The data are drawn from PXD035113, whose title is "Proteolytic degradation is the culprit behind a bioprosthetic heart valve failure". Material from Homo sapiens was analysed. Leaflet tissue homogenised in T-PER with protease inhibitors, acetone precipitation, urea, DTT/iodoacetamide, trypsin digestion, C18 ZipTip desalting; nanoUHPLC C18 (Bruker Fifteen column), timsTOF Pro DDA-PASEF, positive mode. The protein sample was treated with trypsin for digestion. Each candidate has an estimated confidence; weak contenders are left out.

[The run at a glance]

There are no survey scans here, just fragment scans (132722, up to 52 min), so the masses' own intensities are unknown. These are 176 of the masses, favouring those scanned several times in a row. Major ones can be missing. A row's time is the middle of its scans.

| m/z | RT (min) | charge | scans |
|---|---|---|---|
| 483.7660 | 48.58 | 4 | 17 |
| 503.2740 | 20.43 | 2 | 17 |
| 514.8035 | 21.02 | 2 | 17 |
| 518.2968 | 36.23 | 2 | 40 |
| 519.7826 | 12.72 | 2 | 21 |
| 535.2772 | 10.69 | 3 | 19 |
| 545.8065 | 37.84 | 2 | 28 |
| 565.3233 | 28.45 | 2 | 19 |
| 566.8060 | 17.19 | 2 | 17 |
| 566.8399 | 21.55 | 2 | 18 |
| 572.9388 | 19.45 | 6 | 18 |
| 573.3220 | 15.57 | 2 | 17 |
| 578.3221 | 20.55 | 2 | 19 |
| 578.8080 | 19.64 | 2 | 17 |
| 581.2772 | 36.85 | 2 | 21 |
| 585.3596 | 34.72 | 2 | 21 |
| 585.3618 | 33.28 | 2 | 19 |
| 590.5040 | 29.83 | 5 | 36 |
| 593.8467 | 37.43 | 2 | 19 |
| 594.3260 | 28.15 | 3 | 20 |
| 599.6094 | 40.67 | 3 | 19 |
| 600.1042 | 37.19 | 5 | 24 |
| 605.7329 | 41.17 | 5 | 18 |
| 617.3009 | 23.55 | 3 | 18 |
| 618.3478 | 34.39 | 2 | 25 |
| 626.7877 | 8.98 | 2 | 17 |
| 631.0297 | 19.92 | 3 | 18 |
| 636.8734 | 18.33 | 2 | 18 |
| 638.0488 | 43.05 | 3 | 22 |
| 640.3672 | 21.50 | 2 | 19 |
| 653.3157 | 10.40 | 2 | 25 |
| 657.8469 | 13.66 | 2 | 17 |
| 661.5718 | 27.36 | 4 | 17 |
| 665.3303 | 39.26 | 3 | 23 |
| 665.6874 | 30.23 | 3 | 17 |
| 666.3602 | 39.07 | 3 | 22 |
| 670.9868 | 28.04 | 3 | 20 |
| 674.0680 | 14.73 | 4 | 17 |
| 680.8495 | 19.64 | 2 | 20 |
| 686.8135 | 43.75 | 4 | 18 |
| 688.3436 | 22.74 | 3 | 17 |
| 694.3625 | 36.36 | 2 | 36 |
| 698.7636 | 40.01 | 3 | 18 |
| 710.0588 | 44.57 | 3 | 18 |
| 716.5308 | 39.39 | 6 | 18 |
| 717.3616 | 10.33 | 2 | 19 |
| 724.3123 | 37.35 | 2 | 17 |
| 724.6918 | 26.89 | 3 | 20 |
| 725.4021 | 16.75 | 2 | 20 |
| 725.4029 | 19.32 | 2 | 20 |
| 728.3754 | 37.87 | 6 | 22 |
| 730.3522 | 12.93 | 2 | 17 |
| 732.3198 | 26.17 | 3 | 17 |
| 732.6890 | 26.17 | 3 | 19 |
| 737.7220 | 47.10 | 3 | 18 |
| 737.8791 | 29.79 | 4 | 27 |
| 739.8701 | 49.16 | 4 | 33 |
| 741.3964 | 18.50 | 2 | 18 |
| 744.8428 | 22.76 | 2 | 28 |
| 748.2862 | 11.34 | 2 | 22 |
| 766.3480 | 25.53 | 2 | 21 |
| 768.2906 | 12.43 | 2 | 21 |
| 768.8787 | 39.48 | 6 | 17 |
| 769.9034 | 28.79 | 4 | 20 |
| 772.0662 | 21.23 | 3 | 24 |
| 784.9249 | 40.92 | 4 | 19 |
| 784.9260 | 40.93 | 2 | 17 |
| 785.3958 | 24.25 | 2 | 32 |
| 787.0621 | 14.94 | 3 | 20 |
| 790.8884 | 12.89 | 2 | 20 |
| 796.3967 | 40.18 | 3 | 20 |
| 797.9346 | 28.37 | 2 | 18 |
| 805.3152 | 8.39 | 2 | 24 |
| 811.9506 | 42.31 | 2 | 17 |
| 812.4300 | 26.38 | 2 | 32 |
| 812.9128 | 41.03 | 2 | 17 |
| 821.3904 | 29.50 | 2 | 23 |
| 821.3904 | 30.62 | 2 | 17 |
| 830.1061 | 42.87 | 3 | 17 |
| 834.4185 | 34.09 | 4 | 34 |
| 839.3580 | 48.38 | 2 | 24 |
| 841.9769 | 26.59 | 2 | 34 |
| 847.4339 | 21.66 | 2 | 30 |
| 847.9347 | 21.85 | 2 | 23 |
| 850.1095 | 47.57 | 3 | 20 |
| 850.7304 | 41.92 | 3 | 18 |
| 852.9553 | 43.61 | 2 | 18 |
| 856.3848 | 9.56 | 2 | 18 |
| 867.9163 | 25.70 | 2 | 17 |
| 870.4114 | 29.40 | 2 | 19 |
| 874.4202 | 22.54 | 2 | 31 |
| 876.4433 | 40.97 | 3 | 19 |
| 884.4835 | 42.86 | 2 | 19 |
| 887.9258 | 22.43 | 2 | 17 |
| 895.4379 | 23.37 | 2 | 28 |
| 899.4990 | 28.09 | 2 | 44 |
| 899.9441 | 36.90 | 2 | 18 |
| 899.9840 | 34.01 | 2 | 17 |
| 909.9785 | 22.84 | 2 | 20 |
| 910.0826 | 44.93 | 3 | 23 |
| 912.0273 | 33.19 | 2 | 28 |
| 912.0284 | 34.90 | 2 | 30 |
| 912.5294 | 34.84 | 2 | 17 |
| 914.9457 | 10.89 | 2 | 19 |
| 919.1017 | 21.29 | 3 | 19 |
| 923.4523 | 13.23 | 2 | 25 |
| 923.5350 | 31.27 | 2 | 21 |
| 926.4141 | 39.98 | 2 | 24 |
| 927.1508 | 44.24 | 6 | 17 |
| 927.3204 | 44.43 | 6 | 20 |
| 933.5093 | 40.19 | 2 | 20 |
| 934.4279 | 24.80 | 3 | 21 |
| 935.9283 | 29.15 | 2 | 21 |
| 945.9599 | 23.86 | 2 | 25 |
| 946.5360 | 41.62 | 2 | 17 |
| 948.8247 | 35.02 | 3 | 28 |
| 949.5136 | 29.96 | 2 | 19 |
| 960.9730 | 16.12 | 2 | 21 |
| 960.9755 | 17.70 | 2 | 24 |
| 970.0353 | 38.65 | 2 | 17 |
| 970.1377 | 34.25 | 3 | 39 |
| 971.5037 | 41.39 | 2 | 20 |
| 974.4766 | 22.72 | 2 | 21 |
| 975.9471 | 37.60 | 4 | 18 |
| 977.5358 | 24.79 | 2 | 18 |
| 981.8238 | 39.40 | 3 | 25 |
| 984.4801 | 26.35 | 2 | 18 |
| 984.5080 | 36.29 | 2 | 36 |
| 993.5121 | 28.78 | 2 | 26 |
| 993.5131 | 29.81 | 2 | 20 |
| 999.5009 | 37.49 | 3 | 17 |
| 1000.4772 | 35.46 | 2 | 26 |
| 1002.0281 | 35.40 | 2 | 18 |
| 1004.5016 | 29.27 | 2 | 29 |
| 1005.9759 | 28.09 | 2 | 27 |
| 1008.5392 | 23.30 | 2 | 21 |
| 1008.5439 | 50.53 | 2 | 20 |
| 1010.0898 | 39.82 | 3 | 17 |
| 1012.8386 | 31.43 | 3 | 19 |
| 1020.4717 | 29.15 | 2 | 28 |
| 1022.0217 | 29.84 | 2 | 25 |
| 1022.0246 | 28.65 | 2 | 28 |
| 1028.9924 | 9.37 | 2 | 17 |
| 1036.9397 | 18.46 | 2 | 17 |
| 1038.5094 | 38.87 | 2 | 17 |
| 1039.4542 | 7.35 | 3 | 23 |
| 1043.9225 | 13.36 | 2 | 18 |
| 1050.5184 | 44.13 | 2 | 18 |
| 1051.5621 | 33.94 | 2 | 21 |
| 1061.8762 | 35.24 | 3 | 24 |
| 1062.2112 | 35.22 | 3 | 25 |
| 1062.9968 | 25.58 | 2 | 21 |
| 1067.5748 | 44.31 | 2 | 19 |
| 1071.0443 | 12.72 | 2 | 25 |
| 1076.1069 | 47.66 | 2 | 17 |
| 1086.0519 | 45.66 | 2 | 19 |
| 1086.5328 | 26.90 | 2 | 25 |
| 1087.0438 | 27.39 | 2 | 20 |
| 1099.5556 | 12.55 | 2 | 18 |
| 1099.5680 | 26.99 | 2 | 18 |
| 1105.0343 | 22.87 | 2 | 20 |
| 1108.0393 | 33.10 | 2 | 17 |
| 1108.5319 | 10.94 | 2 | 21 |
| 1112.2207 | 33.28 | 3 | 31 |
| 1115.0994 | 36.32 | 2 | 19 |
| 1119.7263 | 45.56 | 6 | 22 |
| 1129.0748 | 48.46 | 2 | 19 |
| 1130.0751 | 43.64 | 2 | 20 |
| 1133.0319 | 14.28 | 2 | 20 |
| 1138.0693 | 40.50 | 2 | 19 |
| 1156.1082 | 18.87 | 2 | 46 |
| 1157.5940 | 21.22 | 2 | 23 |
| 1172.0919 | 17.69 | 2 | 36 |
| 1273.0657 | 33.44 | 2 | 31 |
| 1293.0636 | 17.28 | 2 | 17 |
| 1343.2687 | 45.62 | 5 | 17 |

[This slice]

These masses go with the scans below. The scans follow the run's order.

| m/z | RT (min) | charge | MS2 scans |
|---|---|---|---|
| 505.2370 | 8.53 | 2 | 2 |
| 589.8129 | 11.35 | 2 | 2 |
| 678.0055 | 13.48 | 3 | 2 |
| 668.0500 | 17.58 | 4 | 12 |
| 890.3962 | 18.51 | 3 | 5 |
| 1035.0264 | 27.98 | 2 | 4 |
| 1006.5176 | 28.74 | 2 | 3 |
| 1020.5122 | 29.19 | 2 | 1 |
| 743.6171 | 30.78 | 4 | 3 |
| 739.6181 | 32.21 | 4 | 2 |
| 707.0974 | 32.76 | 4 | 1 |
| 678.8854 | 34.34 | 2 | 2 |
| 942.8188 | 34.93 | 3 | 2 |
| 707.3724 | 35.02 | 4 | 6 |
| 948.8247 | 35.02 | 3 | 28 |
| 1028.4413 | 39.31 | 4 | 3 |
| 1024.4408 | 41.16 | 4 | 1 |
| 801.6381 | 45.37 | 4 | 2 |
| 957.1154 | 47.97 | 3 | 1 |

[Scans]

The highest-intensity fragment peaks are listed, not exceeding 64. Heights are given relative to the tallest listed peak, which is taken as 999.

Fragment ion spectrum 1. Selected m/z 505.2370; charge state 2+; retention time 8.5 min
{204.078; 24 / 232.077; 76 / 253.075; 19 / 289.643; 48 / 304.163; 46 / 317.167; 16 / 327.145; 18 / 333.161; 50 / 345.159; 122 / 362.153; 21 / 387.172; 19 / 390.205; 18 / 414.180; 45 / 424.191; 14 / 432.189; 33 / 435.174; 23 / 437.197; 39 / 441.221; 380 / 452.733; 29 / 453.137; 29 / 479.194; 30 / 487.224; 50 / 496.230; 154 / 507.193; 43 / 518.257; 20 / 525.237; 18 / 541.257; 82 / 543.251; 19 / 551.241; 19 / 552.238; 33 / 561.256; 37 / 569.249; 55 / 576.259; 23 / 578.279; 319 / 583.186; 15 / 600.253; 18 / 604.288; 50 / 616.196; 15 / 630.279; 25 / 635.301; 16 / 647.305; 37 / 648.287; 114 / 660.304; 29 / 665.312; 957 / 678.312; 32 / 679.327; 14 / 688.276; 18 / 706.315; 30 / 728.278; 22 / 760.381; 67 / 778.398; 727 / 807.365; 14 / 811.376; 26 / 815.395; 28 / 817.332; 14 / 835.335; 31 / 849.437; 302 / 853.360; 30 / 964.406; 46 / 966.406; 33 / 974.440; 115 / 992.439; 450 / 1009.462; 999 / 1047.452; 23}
Matches:
#1 C[Carbamidomethyl]ALSHHER, 99%
Annotation:
1009.462,prec
665.312,y(5)
778.398,y(6)
441.221,y(3)
578.279,y(4)
849.437,y(7)
496.230,prec-H2O++
345.159,b(3)
648.287,y(5)-NH3
541.257,a(5)
232.077,b(2)
760.381,y(6)-H2O
569.249,b(5)
333.161,y(5)++
289.643,y(4)++
304.163,y(2)
414.180,b(4)-H2O
647.305,y(5)-H2O
561.256,y(4)-NH3
432.189,b(4)
678.312,a(6)
835.335,b(7)
706.315,b(6)
204.078,a(2)
551.241,b(5)-H2O
327.145,b(3)-H2O
317.167,a(3)
817.332,b(7)-H2O
424.191,y(3)-NH3

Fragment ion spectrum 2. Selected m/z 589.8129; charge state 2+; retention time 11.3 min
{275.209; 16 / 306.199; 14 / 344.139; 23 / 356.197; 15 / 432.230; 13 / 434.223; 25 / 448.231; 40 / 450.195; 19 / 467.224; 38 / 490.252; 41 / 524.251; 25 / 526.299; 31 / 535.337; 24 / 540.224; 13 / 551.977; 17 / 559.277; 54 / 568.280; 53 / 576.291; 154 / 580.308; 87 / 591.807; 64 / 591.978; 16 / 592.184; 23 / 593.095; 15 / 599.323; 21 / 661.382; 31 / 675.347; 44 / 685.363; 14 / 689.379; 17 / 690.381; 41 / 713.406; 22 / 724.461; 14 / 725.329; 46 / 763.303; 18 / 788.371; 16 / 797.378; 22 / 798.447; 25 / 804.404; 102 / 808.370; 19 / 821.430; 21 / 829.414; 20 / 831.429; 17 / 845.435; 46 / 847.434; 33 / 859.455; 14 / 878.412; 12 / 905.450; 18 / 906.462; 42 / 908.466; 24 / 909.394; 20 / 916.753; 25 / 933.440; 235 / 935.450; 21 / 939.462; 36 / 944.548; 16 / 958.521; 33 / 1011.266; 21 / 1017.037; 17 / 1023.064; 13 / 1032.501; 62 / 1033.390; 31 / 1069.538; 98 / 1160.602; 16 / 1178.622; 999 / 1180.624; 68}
Matches:
#1 HT[Dehydrated]LNQIDEVK, 90%
Annotation:
1178.622,prec
933.440,b(8)
576.291,b(5)
804.404,b(7)
1032.501,b(9)
845.435,y(7)
490.252,y(4)
448.231,b(4)
467.224,b(8)++
958.521,y(8)
661.382,a(6)
905.450,a(8)
689.379,b(6)

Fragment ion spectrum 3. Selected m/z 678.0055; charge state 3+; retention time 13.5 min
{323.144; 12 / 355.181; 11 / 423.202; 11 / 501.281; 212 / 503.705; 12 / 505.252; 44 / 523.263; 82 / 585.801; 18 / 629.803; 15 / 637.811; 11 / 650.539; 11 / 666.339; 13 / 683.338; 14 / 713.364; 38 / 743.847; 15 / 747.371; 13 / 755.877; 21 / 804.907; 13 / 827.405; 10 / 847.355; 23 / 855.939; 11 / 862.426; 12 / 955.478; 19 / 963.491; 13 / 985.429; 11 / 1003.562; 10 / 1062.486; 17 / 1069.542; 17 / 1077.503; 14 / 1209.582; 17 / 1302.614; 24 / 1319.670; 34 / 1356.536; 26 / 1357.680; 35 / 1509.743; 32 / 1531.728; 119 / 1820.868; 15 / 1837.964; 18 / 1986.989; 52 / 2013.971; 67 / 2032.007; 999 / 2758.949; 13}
Matches:
#1 [Carbamidomethyl]-HQTVPQNTGGKNPDPWAK, 55%
#2 H[Carbamidomethyl]QTVPQNTGGKNPDPWAK, 20%
Annotation (first sequence):
2032.007,prec
501.281,y(4)
1531.728,b(14)
523.263,b(4)
505.252,b(4)-H2O
713.364,y(6)
1509.743,y(14)
1302.614,b(12)-NH3
585.801,y(11)++
1069.542,y(10)
1820.868,y(17)-NH3
1077.503,b(10)
804.907,y(15)++
862.426,b(7)
323.144,b(2)
423.202,b(7)-NH3++
827.405,y(7)

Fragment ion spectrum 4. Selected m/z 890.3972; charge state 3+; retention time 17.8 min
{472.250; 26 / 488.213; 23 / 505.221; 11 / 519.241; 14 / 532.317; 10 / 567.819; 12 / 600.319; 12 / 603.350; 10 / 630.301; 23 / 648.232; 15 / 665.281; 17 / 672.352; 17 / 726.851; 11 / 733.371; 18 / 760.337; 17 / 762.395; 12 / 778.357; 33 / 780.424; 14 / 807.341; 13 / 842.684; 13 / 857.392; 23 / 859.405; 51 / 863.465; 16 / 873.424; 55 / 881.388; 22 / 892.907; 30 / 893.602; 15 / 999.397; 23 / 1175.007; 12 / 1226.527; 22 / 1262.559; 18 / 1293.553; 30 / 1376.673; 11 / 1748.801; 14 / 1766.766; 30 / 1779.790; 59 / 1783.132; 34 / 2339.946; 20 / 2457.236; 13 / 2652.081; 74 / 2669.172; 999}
Matches:
#1 VHKEC[Carbamidomethyl]C[Carbamidomethyl]H[Carbamidomethyl]GDLLEC[Carbamidomethyl]ADDRADLAK, 10%
#2 [Carbamidomethyl]-VHKEC[Carbamidomethyl]C[Carbamidomethyl]HGDLLEC[Carbamidomethyl]ADDRADLAK, 10%
#3 VH[Carbamidomethyl]KEC[Carbamidomethyl]C[Carbamidomethyl]HGDLLEC[Carbamidomethyl]ADDRADLAK, 5%
#4 VHK[Carbamidomethyl]EC[Carbamidomethyl]C[Carbamidomethyl]HGDLLEC[Carbamidomethyl]ADDRADLAK, 5%
Annotation (first sequence):
2669.172,prec
1293.553,b(10)
1766.766,b(14)
1226.527,b(20)++
1376.673,y(12)

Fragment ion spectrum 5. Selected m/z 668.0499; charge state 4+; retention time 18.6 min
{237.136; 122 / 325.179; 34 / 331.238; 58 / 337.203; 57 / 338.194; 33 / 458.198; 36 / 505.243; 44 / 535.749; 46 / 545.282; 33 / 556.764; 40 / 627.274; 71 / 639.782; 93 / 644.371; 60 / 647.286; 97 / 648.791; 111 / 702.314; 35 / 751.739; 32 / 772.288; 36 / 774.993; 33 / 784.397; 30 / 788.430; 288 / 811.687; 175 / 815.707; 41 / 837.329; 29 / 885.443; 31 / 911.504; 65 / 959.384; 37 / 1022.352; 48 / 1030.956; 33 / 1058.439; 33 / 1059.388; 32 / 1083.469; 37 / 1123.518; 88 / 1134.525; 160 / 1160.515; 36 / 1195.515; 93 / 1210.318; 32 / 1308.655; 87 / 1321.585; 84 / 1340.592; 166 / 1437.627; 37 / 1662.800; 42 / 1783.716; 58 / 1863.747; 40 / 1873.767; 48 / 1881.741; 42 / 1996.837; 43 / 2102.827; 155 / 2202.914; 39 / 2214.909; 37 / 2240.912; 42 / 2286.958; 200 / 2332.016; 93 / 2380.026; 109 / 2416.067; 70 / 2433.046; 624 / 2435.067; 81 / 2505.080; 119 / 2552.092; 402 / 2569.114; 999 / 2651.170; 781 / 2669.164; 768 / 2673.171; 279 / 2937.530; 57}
Matches:
#1 VHKEC[Carbamidomethyl]C[Carbamidomethyl]H[Carbamidomethyl]GDLLEC[Carbamidomethyl]ADDRADLAK, 15%
#2 VHK[Carbamidomethyl]EC[Carbamidomethyl]C[Carbamidomethyl]HGDLLEC[Carbamidomethyl]ADDRADLAK, 5%
#3 VHKEC[Carbamidomethyl]C[Carbamidomethyl]HGD[Carbamidomethyl]LLEC[Carbamidomethyl]ADDRADLAK, 5%
#4 VHKE[Carbamidomethyl]C[Carbamidomethyl]C[Carbamidomethyl]HGDLLEC[Carbamidomethyl]ADDRADLAK, 5%
Annotation (first sequence):
2433.046,y(20)
2552.092,y(21)-H2O
788.430,y(7)
2286.958,y(19)-H2O
811.687,y(20)+++
1134.525,y(10)
237.136,b(2)
2505.080,b(21)-H2O
647.286,b(10)++
2416.067,y(20)-NH3
331.238,y(3)
337.203,y(6)++
1881.741,b(15)
1863.747,b(15)-H2O
458.198,int ADDR
885.443,y(8)-H2O

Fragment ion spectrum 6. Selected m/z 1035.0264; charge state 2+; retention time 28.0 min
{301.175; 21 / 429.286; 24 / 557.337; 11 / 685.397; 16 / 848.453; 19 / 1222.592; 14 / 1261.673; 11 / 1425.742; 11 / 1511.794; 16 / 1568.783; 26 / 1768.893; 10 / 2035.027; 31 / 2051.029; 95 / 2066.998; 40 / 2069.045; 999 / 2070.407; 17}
Matches:
#1 [Carbamidomethyl]-ASQGISSYLAWYQQKPGK, 30%
Annotation:
2069.045,prec
429.286,y(4)
848.453,y(7)
685.397,y(6)
557.337,y(5)
1768.893,b(15)

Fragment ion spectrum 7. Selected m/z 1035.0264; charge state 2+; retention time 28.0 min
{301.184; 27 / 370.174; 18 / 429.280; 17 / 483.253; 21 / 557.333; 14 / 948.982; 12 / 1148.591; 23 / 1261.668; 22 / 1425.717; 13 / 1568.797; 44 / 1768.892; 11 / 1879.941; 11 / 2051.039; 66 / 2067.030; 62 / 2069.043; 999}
Matches:
#1 [Carbamidomethyl]-ASQGISSYLAWYQQKPGK, 30%
Annotation:
2069.043,prec
301.184,y(3)
429.280,y(4)
557.333,y(5)
1768.892,b(15)

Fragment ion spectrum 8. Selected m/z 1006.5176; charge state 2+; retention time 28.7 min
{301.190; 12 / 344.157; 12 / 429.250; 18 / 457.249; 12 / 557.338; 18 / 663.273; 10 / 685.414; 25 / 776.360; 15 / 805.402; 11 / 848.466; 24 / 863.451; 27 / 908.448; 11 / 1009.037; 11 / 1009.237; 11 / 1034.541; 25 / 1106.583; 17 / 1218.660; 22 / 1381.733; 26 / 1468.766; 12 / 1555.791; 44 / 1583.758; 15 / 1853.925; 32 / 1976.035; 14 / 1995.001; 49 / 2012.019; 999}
Matches:
#1 ASQGISSYLAWYQQKPGK, 99%
Annotation:
2012.019,prec
1555.791,y(13)
1853.925,y(16)
863.451,y(15)++
1381.733,y(11)
1034.541,y(8)
848.466,y(7)
1218.660,y(10)
557.338,y(5)
776.360,b(8)-H2O
1583.758,b(14)
344.157,b(4)
301.190,y(3)
1468.766,y(12)
457.249,b(5)

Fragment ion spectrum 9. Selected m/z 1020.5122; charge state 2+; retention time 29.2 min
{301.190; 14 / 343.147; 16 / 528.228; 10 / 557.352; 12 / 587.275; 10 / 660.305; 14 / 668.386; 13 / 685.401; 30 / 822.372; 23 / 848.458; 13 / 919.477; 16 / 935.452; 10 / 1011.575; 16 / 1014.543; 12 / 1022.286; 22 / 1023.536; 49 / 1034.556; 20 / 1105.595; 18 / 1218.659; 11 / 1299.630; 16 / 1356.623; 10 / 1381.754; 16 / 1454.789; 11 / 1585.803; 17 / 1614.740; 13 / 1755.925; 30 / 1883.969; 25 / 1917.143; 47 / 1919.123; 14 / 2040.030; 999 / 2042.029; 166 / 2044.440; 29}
Matches:
#1 AS[Formyl]QGISSYLAWYQQKPGK, 10%
#2 ASQGIS[Formyl]SYLAWYQQKPGK, 10%
#3 ASQGISS[Formyl]YLAWYQQKPGK, 10%
Annotation (first sequence):
2040.030,prec
685.401,y(6)
822.372,b(8)
1034.556,y(8)
1105.595,y(9)
1381.754,y(11)
301.190,y(3)
848.458,y(7)
668.386,y(6)-NH3
557.352,y(5)
1218.659,y(10)
935.452,b(9)

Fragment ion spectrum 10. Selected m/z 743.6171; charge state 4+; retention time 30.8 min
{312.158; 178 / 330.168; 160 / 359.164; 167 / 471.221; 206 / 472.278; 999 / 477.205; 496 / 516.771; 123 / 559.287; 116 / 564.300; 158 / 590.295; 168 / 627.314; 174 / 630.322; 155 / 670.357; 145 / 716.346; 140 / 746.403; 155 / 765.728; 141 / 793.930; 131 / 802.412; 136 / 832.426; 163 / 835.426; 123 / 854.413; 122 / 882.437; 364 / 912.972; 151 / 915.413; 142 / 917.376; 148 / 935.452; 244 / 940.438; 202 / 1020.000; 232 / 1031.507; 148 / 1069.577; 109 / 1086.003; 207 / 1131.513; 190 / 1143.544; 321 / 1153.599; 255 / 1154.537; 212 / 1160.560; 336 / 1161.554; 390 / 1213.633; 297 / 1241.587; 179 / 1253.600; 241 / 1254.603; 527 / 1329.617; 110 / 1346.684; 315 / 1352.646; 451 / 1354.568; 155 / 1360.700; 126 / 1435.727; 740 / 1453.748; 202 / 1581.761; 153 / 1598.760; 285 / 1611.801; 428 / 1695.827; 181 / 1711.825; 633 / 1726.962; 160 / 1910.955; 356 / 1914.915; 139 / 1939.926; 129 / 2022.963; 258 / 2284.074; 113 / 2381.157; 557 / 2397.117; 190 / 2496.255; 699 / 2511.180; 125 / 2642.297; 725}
Matches:
#1 DTLM[Oxidation]ISRTPEVTC[Carbamidomethyl]VVVDVSHEDPEVK, 99%
Annotation:
472.278,y(4)
2642.297,y(23)
477.205,b(4)
1352.646,y(12)
1611.801,y(14)
1161.554,b(10) M+1
1160.560,b(10)
1143.544,b(10)-NH3
1253.600,y(11)
1154.537,y(10)
940.438,y(8)
1695.827,y(15)-NH3
1241.587,b(22)-H2O++
312.158,b(3)-H2O
627.314,y(11)++
590.295,b(5)
832.426,y(22)+++
330.168,b(3)
630.322,b(11)++
1031.507,b(9)
765.728,y(20)+++
716.346,y(6)
1914.915,b(17)-H2O
1360.700,b(12)

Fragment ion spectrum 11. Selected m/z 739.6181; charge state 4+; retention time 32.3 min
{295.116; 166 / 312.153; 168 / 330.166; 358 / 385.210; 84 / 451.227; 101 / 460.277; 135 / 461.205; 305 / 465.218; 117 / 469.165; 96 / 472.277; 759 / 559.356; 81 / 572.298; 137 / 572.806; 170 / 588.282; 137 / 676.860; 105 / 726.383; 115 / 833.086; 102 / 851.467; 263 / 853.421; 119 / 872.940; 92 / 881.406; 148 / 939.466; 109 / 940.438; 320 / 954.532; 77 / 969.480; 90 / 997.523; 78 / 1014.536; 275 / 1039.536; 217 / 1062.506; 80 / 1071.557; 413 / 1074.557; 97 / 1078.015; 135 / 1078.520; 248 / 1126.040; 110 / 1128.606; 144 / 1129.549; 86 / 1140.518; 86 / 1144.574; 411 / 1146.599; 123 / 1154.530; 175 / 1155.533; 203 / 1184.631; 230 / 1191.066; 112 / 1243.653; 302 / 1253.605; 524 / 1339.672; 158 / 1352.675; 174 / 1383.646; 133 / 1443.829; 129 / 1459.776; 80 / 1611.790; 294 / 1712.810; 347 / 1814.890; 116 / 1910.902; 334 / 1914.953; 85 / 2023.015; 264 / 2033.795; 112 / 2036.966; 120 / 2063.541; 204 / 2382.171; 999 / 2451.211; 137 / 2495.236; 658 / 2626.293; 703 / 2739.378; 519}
Compared with scan 10, the neutral mass is about 16.00 Da lighter. Shared peaks include that scan's b(3), y(4), y(8), y(10), y(11), y(12) and y(14). Shifted by that mass: scan 10's b(4) to 461.205, b(10) to 1144.574, y(23) to 2626.293.
Matches:
#1 DTLMISRTPEVTC[Carbamidomethyl]VVVDVSHEDPEVK, 99%
Annotation:
2382.171,y(21)
472.277,y(4)
2626.293,y(23)
2495.236,y(22)
1253.605,y(11)
2739.378,y(24)
1144.574,b(10)
330.166,b(3)
1712.810,y(15)
940.438,y(8)
461.205,b(4)
1243.653,b(11)
1611.790,y(14)
1155.533,y(10) M+1
1154.530,y(10)
1352.675,y(12)
312.153,b(3)-H2O
853.421,y(7)
726.383,y(13)++
451.227,b(8)-NH3++
997.523,b(9)-H2O
Probably mixed in: MYLGYEYVTAIR (2+, m/z 739.87): b(4) 465.218, y(5) 559.356, y(7) 851.467, y(9) 1071.557, y(10) 1184.631

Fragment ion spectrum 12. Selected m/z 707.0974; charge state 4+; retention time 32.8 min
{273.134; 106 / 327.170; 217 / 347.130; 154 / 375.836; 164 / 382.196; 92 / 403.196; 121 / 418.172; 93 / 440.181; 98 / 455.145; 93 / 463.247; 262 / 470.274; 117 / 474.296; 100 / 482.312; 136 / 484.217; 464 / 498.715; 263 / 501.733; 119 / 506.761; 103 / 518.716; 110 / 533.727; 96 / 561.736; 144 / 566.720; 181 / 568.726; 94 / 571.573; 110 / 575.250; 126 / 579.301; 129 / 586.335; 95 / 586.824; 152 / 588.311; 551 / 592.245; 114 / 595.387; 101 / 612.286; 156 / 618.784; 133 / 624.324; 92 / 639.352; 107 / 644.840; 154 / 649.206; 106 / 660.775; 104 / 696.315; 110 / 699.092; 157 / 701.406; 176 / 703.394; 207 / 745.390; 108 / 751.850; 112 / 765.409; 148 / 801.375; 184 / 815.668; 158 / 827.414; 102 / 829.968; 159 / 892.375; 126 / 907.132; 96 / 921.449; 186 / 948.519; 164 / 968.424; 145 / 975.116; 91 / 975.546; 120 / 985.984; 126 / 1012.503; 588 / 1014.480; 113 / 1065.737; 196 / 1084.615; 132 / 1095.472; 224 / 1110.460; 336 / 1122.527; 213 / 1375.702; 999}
Matches:
#1 NWRDPDQT[Dehydrated]DGLGLSYLSSHIANVER, 10%
#2 NWRD[Dehydrated]PDQTDGLGLSYLSSHIANVER, 10%
#3 NWRDPD[Dehydrated]QTDGLGLSYLSSHIANVER, 10%
#4 NWRDPDQTD[Dehydrated]GLGLSYLSSHIANVER, 10%
Annotation (first sequence):
1375.702,y(12)
1012.503,y(9)
588.311,y(5)
484.217,int RDPD
1110.460,b(9)
463.247,y(8)++
701.406,y(6)
644.840,y(11)++
575.250,b(10)-H2O++
273.134,a(2)
660.775,b(12)-NH3++
506.761,y(9)++

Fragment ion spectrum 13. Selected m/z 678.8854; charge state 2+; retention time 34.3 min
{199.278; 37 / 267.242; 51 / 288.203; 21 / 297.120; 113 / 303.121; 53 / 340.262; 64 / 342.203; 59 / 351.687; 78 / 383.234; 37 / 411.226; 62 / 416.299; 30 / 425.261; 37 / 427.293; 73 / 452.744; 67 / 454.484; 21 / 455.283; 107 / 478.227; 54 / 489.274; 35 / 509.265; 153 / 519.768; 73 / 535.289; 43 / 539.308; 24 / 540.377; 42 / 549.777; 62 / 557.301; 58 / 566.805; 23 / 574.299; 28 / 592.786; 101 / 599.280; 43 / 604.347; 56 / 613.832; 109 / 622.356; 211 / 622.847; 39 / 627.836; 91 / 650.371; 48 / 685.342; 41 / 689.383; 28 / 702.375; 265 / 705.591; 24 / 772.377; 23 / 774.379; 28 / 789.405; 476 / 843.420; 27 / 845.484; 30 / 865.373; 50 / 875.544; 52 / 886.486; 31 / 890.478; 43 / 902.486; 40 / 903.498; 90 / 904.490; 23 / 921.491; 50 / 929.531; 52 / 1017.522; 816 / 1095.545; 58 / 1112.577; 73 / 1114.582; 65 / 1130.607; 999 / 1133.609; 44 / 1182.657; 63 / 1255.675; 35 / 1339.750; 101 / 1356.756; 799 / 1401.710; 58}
Matches:
#1 ILLDLSYNHLR, 99%
Annotation:
1130.607,y(9)
1017.522,y(8)
789.405,y(6)
702.375,y(5)
622.356,y(10)++
509.265,y(8)++
613.832,y(10)-NH3++
455.283,b(4)
351.687,y(5)++
427.293,a(4)
1112.577,y(9)-H2O
340.262,b(3)
1182.657,b(10)
342.203,int LLD
557.301,y(9)-NH3++
535.289,b(9)++
685.342,y(5)-NH3
902.486,y(7)
425.261,y(3)
539.308,y(4)
772.377,y(6)-NH3
288.203,y(2)

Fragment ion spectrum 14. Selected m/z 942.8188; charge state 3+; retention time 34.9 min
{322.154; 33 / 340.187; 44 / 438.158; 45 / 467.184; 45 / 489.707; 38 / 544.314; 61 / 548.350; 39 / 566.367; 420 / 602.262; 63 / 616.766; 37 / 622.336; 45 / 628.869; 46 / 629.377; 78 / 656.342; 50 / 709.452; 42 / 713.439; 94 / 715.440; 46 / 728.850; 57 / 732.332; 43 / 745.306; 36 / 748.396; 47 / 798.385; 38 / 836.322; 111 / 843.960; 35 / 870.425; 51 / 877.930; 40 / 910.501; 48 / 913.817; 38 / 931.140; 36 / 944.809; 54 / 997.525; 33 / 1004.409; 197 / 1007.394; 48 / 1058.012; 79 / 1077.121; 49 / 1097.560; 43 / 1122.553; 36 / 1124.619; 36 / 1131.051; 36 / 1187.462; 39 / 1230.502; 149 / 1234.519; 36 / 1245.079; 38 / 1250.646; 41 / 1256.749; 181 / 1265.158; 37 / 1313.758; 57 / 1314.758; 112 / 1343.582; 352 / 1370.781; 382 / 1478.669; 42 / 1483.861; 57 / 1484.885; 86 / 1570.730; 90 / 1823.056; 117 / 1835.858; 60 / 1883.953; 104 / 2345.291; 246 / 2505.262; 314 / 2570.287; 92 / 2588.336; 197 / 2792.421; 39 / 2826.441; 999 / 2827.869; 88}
Matches:
#1 THT[Dehydrated]C[Carbamidomethyl]PPC[Carbamidomethyl]PAPELLGGPSVFLFPPKPK, 75%
#2 T[Dehydrated]HTC[Carbamidomethyl]PPC[Carbamidomethyl]PAPELLGGPSVFLFPPKPK, 15%
Annotation (first sequence):
2826.441,prec
566.367,y(5)
1370.781,y(13)
1343.582,b(12)
2505.262,y(23)
2345.291,y(22)
2588.336,y(24)
1004.409,b(9)
1256.749,y(11)
1230.502,b(11)
1823.056,y(17)
836.322,b(7)
713.439,y(6)
2570.287,y(24)-H2O
1570.730,b(15)
544.314,int PSVFL
1835.858,b(18)-H2O
728.850,b(13)++
1313.758,y(12)
1483.861,y(14)
628.869,y(11)++
467.184,b(8)++
340.187,int PEL
1131.051,b(21)++
1124.619,y(21)++
322.154,b(3)

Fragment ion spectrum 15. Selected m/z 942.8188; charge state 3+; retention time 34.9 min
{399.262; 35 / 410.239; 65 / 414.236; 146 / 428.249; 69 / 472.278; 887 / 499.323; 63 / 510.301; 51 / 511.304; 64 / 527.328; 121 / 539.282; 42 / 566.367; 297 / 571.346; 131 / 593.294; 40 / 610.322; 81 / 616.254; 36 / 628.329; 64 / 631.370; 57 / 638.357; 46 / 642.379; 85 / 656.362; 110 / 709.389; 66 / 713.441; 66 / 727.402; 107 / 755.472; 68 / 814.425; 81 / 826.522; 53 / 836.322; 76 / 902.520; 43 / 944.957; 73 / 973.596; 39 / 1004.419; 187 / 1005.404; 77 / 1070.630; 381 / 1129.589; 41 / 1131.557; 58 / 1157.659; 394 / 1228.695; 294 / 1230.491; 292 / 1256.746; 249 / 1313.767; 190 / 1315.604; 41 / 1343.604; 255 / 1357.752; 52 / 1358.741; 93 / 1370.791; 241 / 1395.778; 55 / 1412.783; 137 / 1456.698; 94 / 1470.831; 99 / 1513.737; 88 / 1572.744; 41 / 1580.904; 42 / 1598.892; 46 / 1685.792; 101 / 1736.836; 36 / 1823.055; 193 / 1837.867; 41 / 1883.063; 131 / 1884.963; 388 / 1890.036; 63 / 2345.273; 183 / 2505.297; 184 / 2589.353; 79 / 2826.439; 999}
Matches:
#1 T[Dehydrated]HTC[Carbamidomethyl]PPC[Carbamidomethyl]PAPELLGGPSVFLFPPKPK, 45%
#2 THT[Dehydrated]C[Carbamidomethyl]PPC[Carbamidomethyl]PAPELLGGPSVFLFPPKPK, 45%
Annotation (first sequence):
566.367,y(5)
1230.491,b(11)
1343.604,b(12)
1256.746,y(11)
1370.791,y(13)
1823.055,y(17)
1313.767,y(12)
1004.419,b(9)
2505.297,y(23)
2345.273,y(22)
571.346,y(10)-H2O++
1456.698,b(13)
2589.353,y(24)-NH3
836.322,b(7)
713.441,y(6)
826.522,y(7)
1315.604,a(12)
973.596,y(8)

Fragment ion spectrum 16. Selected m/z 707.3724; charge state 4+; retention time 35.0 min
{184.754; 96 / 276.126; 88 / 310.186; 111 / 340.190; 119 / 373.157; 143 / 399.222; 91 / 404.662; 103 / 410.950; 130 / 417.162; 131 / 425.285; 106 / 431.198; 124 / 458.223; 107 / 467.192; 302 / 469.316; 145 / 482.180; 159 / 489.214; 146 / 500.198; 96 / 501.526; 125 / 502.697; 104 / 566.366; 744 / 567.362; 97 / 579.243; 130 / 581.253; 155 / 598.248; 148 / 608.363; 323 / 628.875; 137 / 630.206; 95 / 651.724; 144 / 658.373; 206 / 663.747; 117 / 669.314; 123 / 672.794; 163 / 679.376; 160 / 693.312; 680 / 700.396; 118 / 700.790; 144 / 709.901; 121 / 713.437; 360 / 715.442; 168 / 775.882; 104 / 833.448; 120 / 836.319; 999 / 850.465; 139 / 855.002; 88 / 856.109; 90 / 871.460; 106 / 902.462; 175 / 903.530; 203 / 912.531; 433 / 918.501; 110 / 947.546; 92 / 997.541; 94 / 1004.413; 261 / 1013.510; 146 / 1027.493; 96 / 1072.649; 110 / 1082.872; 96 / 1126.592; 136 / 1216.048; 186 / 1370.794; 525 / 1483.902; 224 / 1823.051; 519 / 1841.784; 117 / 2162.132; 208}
Matches: not identified

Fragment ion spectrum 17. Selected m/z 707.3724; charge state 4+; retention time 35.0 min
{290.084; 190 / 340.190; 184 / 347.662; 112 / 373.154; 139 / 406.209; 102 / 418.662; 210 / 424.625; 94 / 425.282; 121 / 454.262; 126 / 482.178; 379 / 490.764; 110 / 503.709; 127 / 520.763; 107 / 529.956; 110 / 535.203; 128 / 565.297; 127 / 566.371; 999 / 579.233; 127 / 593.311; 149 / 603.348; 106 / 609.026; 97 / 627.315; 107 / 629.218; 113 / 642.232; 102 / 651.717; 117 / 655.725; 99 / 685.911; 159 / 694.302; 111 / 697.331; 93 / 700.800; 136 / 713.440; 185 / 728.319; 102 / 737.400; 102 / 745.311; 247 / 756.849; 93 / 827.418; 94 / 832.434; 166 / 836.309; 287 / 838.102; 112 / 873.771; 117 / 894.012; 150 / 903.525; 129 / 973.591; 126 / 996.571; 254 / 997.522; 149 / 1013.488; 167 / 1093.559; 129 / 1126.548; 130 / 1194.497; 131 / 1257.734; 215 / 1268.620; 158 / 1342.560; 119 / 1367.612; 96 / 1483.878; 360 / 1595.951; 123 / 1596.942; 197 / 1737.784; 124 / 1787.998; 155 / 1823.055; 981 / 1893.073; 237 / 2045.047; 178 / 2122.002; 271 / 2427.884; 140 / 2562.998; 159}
Matches:
#1 T[Dehydrated]HTC[Carbamidomethyl]PPC[Carbamidomethyl]PAPELLGGPSVFLFPPKPK, 20%
#2 THT[Dehydrated]C[Carbamidomethyl]PPC[Carbamidomethyl]PAPELLGGPSVFLFPPKPK, 20%
Annotation (first sequence):
566.371,y(5)
1823.055,y(17)
482.178,b(4)
1483.878,y(14)
836.309,b(7)
418.662,b(7)++
1596.942,y(15)
713.440,y(6)
340.190,int PEL
903.525,y(17)-NH3++
579.233,b(5)
973.591,y(8)

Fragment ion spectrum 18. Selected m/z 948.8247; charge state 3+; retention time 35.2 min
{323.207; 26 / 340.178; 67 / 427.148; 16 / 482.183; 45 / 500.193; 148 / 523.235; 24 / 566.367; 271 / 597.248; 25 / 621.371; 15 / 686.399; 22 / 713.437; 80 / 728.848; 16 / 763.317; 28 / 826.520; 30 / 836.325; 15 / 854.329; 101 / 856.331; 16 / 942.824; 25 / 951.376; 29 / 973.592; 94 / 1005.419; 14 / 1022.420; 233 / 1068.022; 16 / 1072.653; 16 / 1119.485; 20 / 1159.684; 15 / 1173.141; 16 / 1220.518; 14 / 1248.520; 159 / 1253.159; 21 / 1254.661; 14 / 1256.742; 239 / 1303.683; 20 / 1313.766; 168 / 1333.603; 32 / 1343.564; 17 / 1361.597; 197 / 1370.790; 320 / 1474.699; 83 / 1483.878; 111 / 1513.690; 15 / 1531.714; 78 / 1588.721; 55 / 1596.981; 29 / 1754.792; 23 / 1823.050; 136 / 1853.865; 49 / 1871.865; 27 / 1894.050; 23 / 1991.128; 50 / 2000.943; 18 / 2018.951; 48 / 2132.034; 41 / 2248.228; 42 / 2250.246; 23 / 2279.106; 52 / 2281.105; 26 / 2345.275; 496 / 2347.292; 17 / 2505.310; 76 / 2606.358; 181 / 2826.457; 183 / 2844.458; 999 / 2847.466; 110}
Matches:
#1 THTC[Carbamidomethyl]PPC[Carbamidomethyl]PAPELLGGPSVFLFPPKPK, 99%
Annotation:
2844.458,prec
2345.275,y(22)
1370.790,y(13)
566.367,y(5)
1256.742,y(11)
1022.420,b(9)
1361.597,b(12)
2606.358,y(24)
1313.766,y(12)
1248.520,b(11)
500.193,b(4)
1823.050,y(17)
1483.878,y(14)
854.329,b(7)
973.592,y(8)
1474.699,b(13)
713.437,y(6)
1531.714,b(14)
2505.310,y(23)
1588.721,b(15)
2279.106,b(21)
1991.128,y(19)
1853.865,b(18)-H2O
2018.951,b(19)
482.183,b(4)-H2O
2248.228,y(21)
2132.034,b(20)
1333.603,a(12)
826.520,y(7)
951.376,b(8)
1871.865,b(18)
323.207,int PPK
597.248,b(5)
942.824,prec-H2O+++
523.235,int PPC[Carbamidomethyl]PA
1754.792,b(17)-H2O
1253.159,y(23)++
1303.683,y(24)++
2000.943,b(19)-H2O
728.848,b(13)-H2O++
1072.653,y(9)
1173.141,y(22)++
1513.690,b(14)-H2O
836.325,b(7)-H2O
1159.684,y(10)
1220.518,a(11)

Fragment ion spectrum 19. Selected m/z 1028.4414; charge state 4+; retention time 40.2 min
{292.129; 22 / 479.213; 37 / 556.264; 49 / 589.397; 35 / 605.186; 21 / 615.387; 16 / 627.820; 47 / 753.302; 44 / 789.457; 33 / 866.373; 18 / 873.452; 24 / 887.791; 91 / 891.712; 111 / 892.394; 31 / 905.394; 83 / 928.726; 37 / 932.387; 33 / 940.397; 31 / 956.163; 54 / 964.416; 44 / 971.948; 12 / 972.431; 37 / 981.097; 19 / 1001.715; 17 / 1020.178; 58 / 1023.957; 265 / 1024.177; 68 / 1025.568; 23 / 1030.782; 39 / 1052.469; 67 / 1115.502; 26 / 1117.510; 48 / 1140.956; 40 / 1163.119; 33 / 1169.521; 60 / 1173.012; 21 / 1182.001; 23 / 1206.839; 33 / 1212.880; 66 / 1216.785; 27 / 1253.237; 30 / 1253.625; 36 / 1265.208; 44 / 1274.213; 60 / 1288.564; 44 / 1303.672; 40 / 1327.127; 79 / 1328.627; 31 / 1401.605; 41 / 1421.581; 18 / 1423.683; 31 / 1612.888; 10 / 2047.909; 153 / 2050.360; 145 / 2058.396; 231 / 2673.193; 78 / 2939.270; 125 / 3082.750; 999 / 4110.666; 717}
Matches:
#1 QYWEYQFQHQPSQEEC[Carbamidomethyl]EGSSLSAVFEHFAM[Oxidation]MQR, 20%
#2 QYWEYQFQHQPSQEEC[Carbamidomethyl]EGSSLSAVFEHFAMM[Oxidation]QR, 15%
Annotation (first sequence):
1023.957,prec-H2O++++
891.712,y(23)+++
1024.177,prec-NH3++++
1288.564,y(22)++
753.302,b(5)-NH3
1140.956,b(17)-NH3++
940.397,b(14)++
292.129,b(2)
1421.581,b(10)-NH3
971.948,y(17)++

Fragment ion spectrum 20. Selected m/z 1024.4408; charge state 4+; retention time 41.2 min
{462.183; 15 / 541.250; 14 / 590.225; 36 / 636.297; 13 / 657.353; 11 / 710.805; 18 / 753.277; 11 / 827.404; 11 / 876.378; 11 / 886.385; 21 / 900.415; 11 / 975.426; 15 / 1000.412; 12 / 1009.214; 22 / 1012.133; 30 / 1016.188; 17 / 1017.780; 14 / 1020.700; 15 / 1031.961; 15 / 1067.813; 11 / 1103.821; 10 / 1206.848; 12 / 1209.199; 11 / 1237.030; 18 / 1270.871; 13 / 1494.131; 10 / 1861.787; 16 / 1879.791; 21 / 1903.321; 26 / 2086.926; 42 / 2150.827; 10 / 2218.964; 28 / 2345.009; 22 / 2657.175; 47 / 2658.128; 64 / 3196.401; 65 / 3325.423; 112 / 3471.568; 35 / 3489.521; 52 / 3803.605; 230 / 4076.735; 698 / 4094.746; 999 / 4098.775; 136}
Matches:
#1 QYWEYQFQHQPSQEEC[Carbamidomethyl]EGSSLSAVFEHFAMMQR, 90%
Annotation:
4094.746,prec
3803.605,y(31)
3325.423,y(28)
2657.175,y(23)
2086.926,y(18)
590.225,b(4)-NH3
2345.009,y(20)
886.385,y(23)+++
1879.791,b(14)
710.805,b(10)-H2O++
1237.030,y(21)++
1861.787,b(14)-H2O
462.183,int AMMQ
541.250,int QFQH
636.297,y(5)
753.277,b(5)-NH3
827.404,y(14)++
2150.827,b(16)-H2O

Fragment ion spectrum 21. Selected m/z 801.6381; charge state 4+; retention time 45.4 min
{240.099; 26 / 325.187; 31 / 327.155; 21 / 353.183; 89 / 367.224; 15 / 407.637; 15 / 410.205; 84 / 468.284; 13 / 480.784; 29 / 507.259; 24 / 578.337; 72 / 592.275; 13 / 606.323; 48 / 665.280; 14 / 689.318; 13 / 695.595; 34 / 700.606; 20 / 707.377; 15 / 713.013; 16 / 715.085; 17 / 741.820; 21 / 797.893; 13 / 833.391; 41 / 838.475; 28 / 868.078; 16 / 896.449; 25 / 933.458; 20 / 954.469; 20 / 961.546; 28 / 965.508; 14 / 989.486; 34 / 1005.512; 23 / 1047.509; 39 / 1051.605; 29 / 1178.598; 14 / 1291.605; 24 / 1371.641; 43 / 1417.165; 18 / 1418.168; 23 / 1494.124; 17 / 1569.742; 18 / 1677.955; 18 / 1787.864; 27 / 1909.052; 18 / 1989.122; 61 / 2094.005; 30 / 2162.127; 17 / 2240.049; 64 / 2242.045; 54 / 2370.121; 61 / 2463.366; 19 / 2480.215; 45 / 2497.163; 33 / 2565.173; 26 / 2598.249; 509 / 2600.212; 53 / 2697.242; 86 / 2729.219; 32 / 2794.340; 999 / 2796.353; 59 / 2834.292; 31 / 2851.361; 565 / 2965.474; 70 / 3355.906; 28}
Matches:
#1 [Glu->pyro-Glu]-EQLGPVTQEFWDNLEKETEGLRQEMSK, 35%
Annotation:
2794.340,y(23)
2851.361,y(24)
2598.249,y(21)
353.183,b(3)
2697.242,y(22)
410.205,b(4)
2240.049,y(18)
606.323,b(6)
2497.163,y(20)
2834.292,y(24)-NH3
325.187,a(3)
240.099,b(2)
896.449,y(15)++
1291.605,b(22)++
507.259,b(5)
1417.165,y(24)-H2O++
707.377,b(7)
1178.598,y(10)

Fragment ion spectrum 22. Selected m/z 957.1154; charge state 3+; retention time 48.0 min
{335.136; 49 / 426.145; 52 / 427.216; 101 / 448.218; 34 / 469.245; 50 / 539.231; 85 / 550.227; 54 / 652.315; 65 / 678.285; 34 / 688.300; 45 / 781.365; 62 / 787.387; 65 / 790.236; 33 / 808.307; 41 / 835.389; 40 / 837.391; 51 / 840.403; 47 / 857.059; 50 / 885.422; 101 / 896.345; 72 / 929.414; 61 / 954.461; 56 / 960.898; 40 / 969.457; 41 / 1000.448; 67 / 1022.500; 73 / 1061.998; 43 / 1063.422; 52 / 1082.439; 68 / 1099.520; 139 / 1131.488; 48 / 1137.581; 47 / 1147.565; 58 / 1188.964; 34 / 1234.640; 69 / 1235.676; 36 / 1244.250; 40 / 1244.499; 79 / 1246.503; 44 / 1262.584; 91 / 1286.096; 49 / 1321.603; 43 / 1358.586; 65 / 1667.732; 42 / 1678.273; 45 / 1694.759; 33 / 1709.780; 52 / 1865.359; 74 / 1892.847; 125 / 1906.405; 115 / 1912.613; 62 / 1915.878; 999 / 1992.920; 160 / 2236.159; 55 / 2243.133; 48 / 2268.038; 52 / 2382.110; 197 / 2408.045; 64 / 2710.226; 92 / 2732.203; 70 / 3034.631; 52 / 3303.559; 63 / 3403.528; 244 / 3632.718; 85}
Matches:
#1 [Gln->pyro-Glu]-QPGC[Carbamidomethyl]LLEQLVLYDIYWSEEMEDR, 90%
Annotation:
539.231,b(5)
1244.499,y(9)
1022.500,b(9)
1234.640,b(11)
652.315,b(6)
781.365,b(7)
550.227,y(4)
1063.422,y(8)-H2O
426.145,b(4)
808.307,y(6)

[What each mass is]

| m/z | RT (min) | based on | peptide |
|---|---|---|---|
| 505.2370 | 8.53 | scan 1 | C[Carbamidomethyl]ALSHHER |
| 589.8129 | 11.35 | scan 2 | HT[Dehydrated]LNQIDEVK |
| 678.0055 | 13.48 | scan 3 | [Carbamidomethyl]-HQTVPQNTGGKNPDPWAK (uncertain) |
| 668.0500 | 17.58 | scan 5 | VHKEC[Carbamidomethyl]C[Carbamidomethyl]H[Carbamidomethyl]GDLLEC[Carbamidomethyl]ADDRADLAK (only a guess) |
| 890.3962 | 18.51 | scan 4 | VHKEC[Carbamidomethyl]C[Carbamidomethyl]H[Carbamidomethyl]GDLLEC[Carbamidomethyl]ADDRADLAK (only a guess) |
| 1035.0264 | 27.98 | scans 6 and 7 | [Carbamidomethyl]-ASQGISSYLAWYQQKPGK (only a guess) |
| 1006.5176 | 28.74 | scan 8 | ASQGISSYLAWYQQKPGK |
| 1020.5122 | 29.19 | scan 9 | AS[Formyl]QGISSYLAWYQQKPGK (only a guess) |
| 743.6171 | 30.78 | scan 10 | DTLM[Oxidation]ISRTPEVTC[Carbamidomethyl]VVVDVSHEDPEVK |
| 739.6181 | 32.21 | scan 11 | DTLMISRTPEVTC[Carbamidomethyl]VVVDVSHEDPEVK |
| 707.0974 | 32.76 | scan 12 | NWRDPDQT[Dehydrated]DGLGLSYLSSHIANVER (only a guess) |
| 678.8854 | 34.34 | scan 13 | ILLDLSYNHLR |
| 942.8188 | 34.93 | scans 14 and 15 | THT[Dehydrated]C[Carbamidomethyl]PPC[Carbamidomethyl]PAPELLGGPSVFLFPPKPK (site uncertain) |
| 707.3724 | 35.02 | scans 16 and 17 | T[Dehydrated]HTC[Carbamidomethyl]PPC[Carbamidomethyl]PAPELLGGPSVFLFPPKPK (only a guess) |
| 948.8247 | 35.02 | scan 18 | THTC[Carbamidomethyl]PPC[Carbamidomethyl]PAPELLGGPSVFLFPPKPK |
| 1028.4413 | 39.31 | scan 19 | QYWEYQFQHQPSQEEC[Carbamidomethyl]EGSSLSAVFEHFAM[Oxidation]MQR (only a guess) |
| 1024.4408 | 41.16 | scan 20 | QYWEYQFQHQPSQEEC[Carbamidomethyl]EGSSLSAVFEHFAMMQR |
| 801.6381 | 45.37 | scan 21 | [Glu->pyro-Glu]-EQLGPVTQEFWDNLEKETEGLRQEMSK (only a guess) |
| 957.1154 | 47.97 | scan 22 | [Gln->pyro-Glu]-QPGC[Carbamidomethyl]LLEQLVLYDIYWSEEMEDR |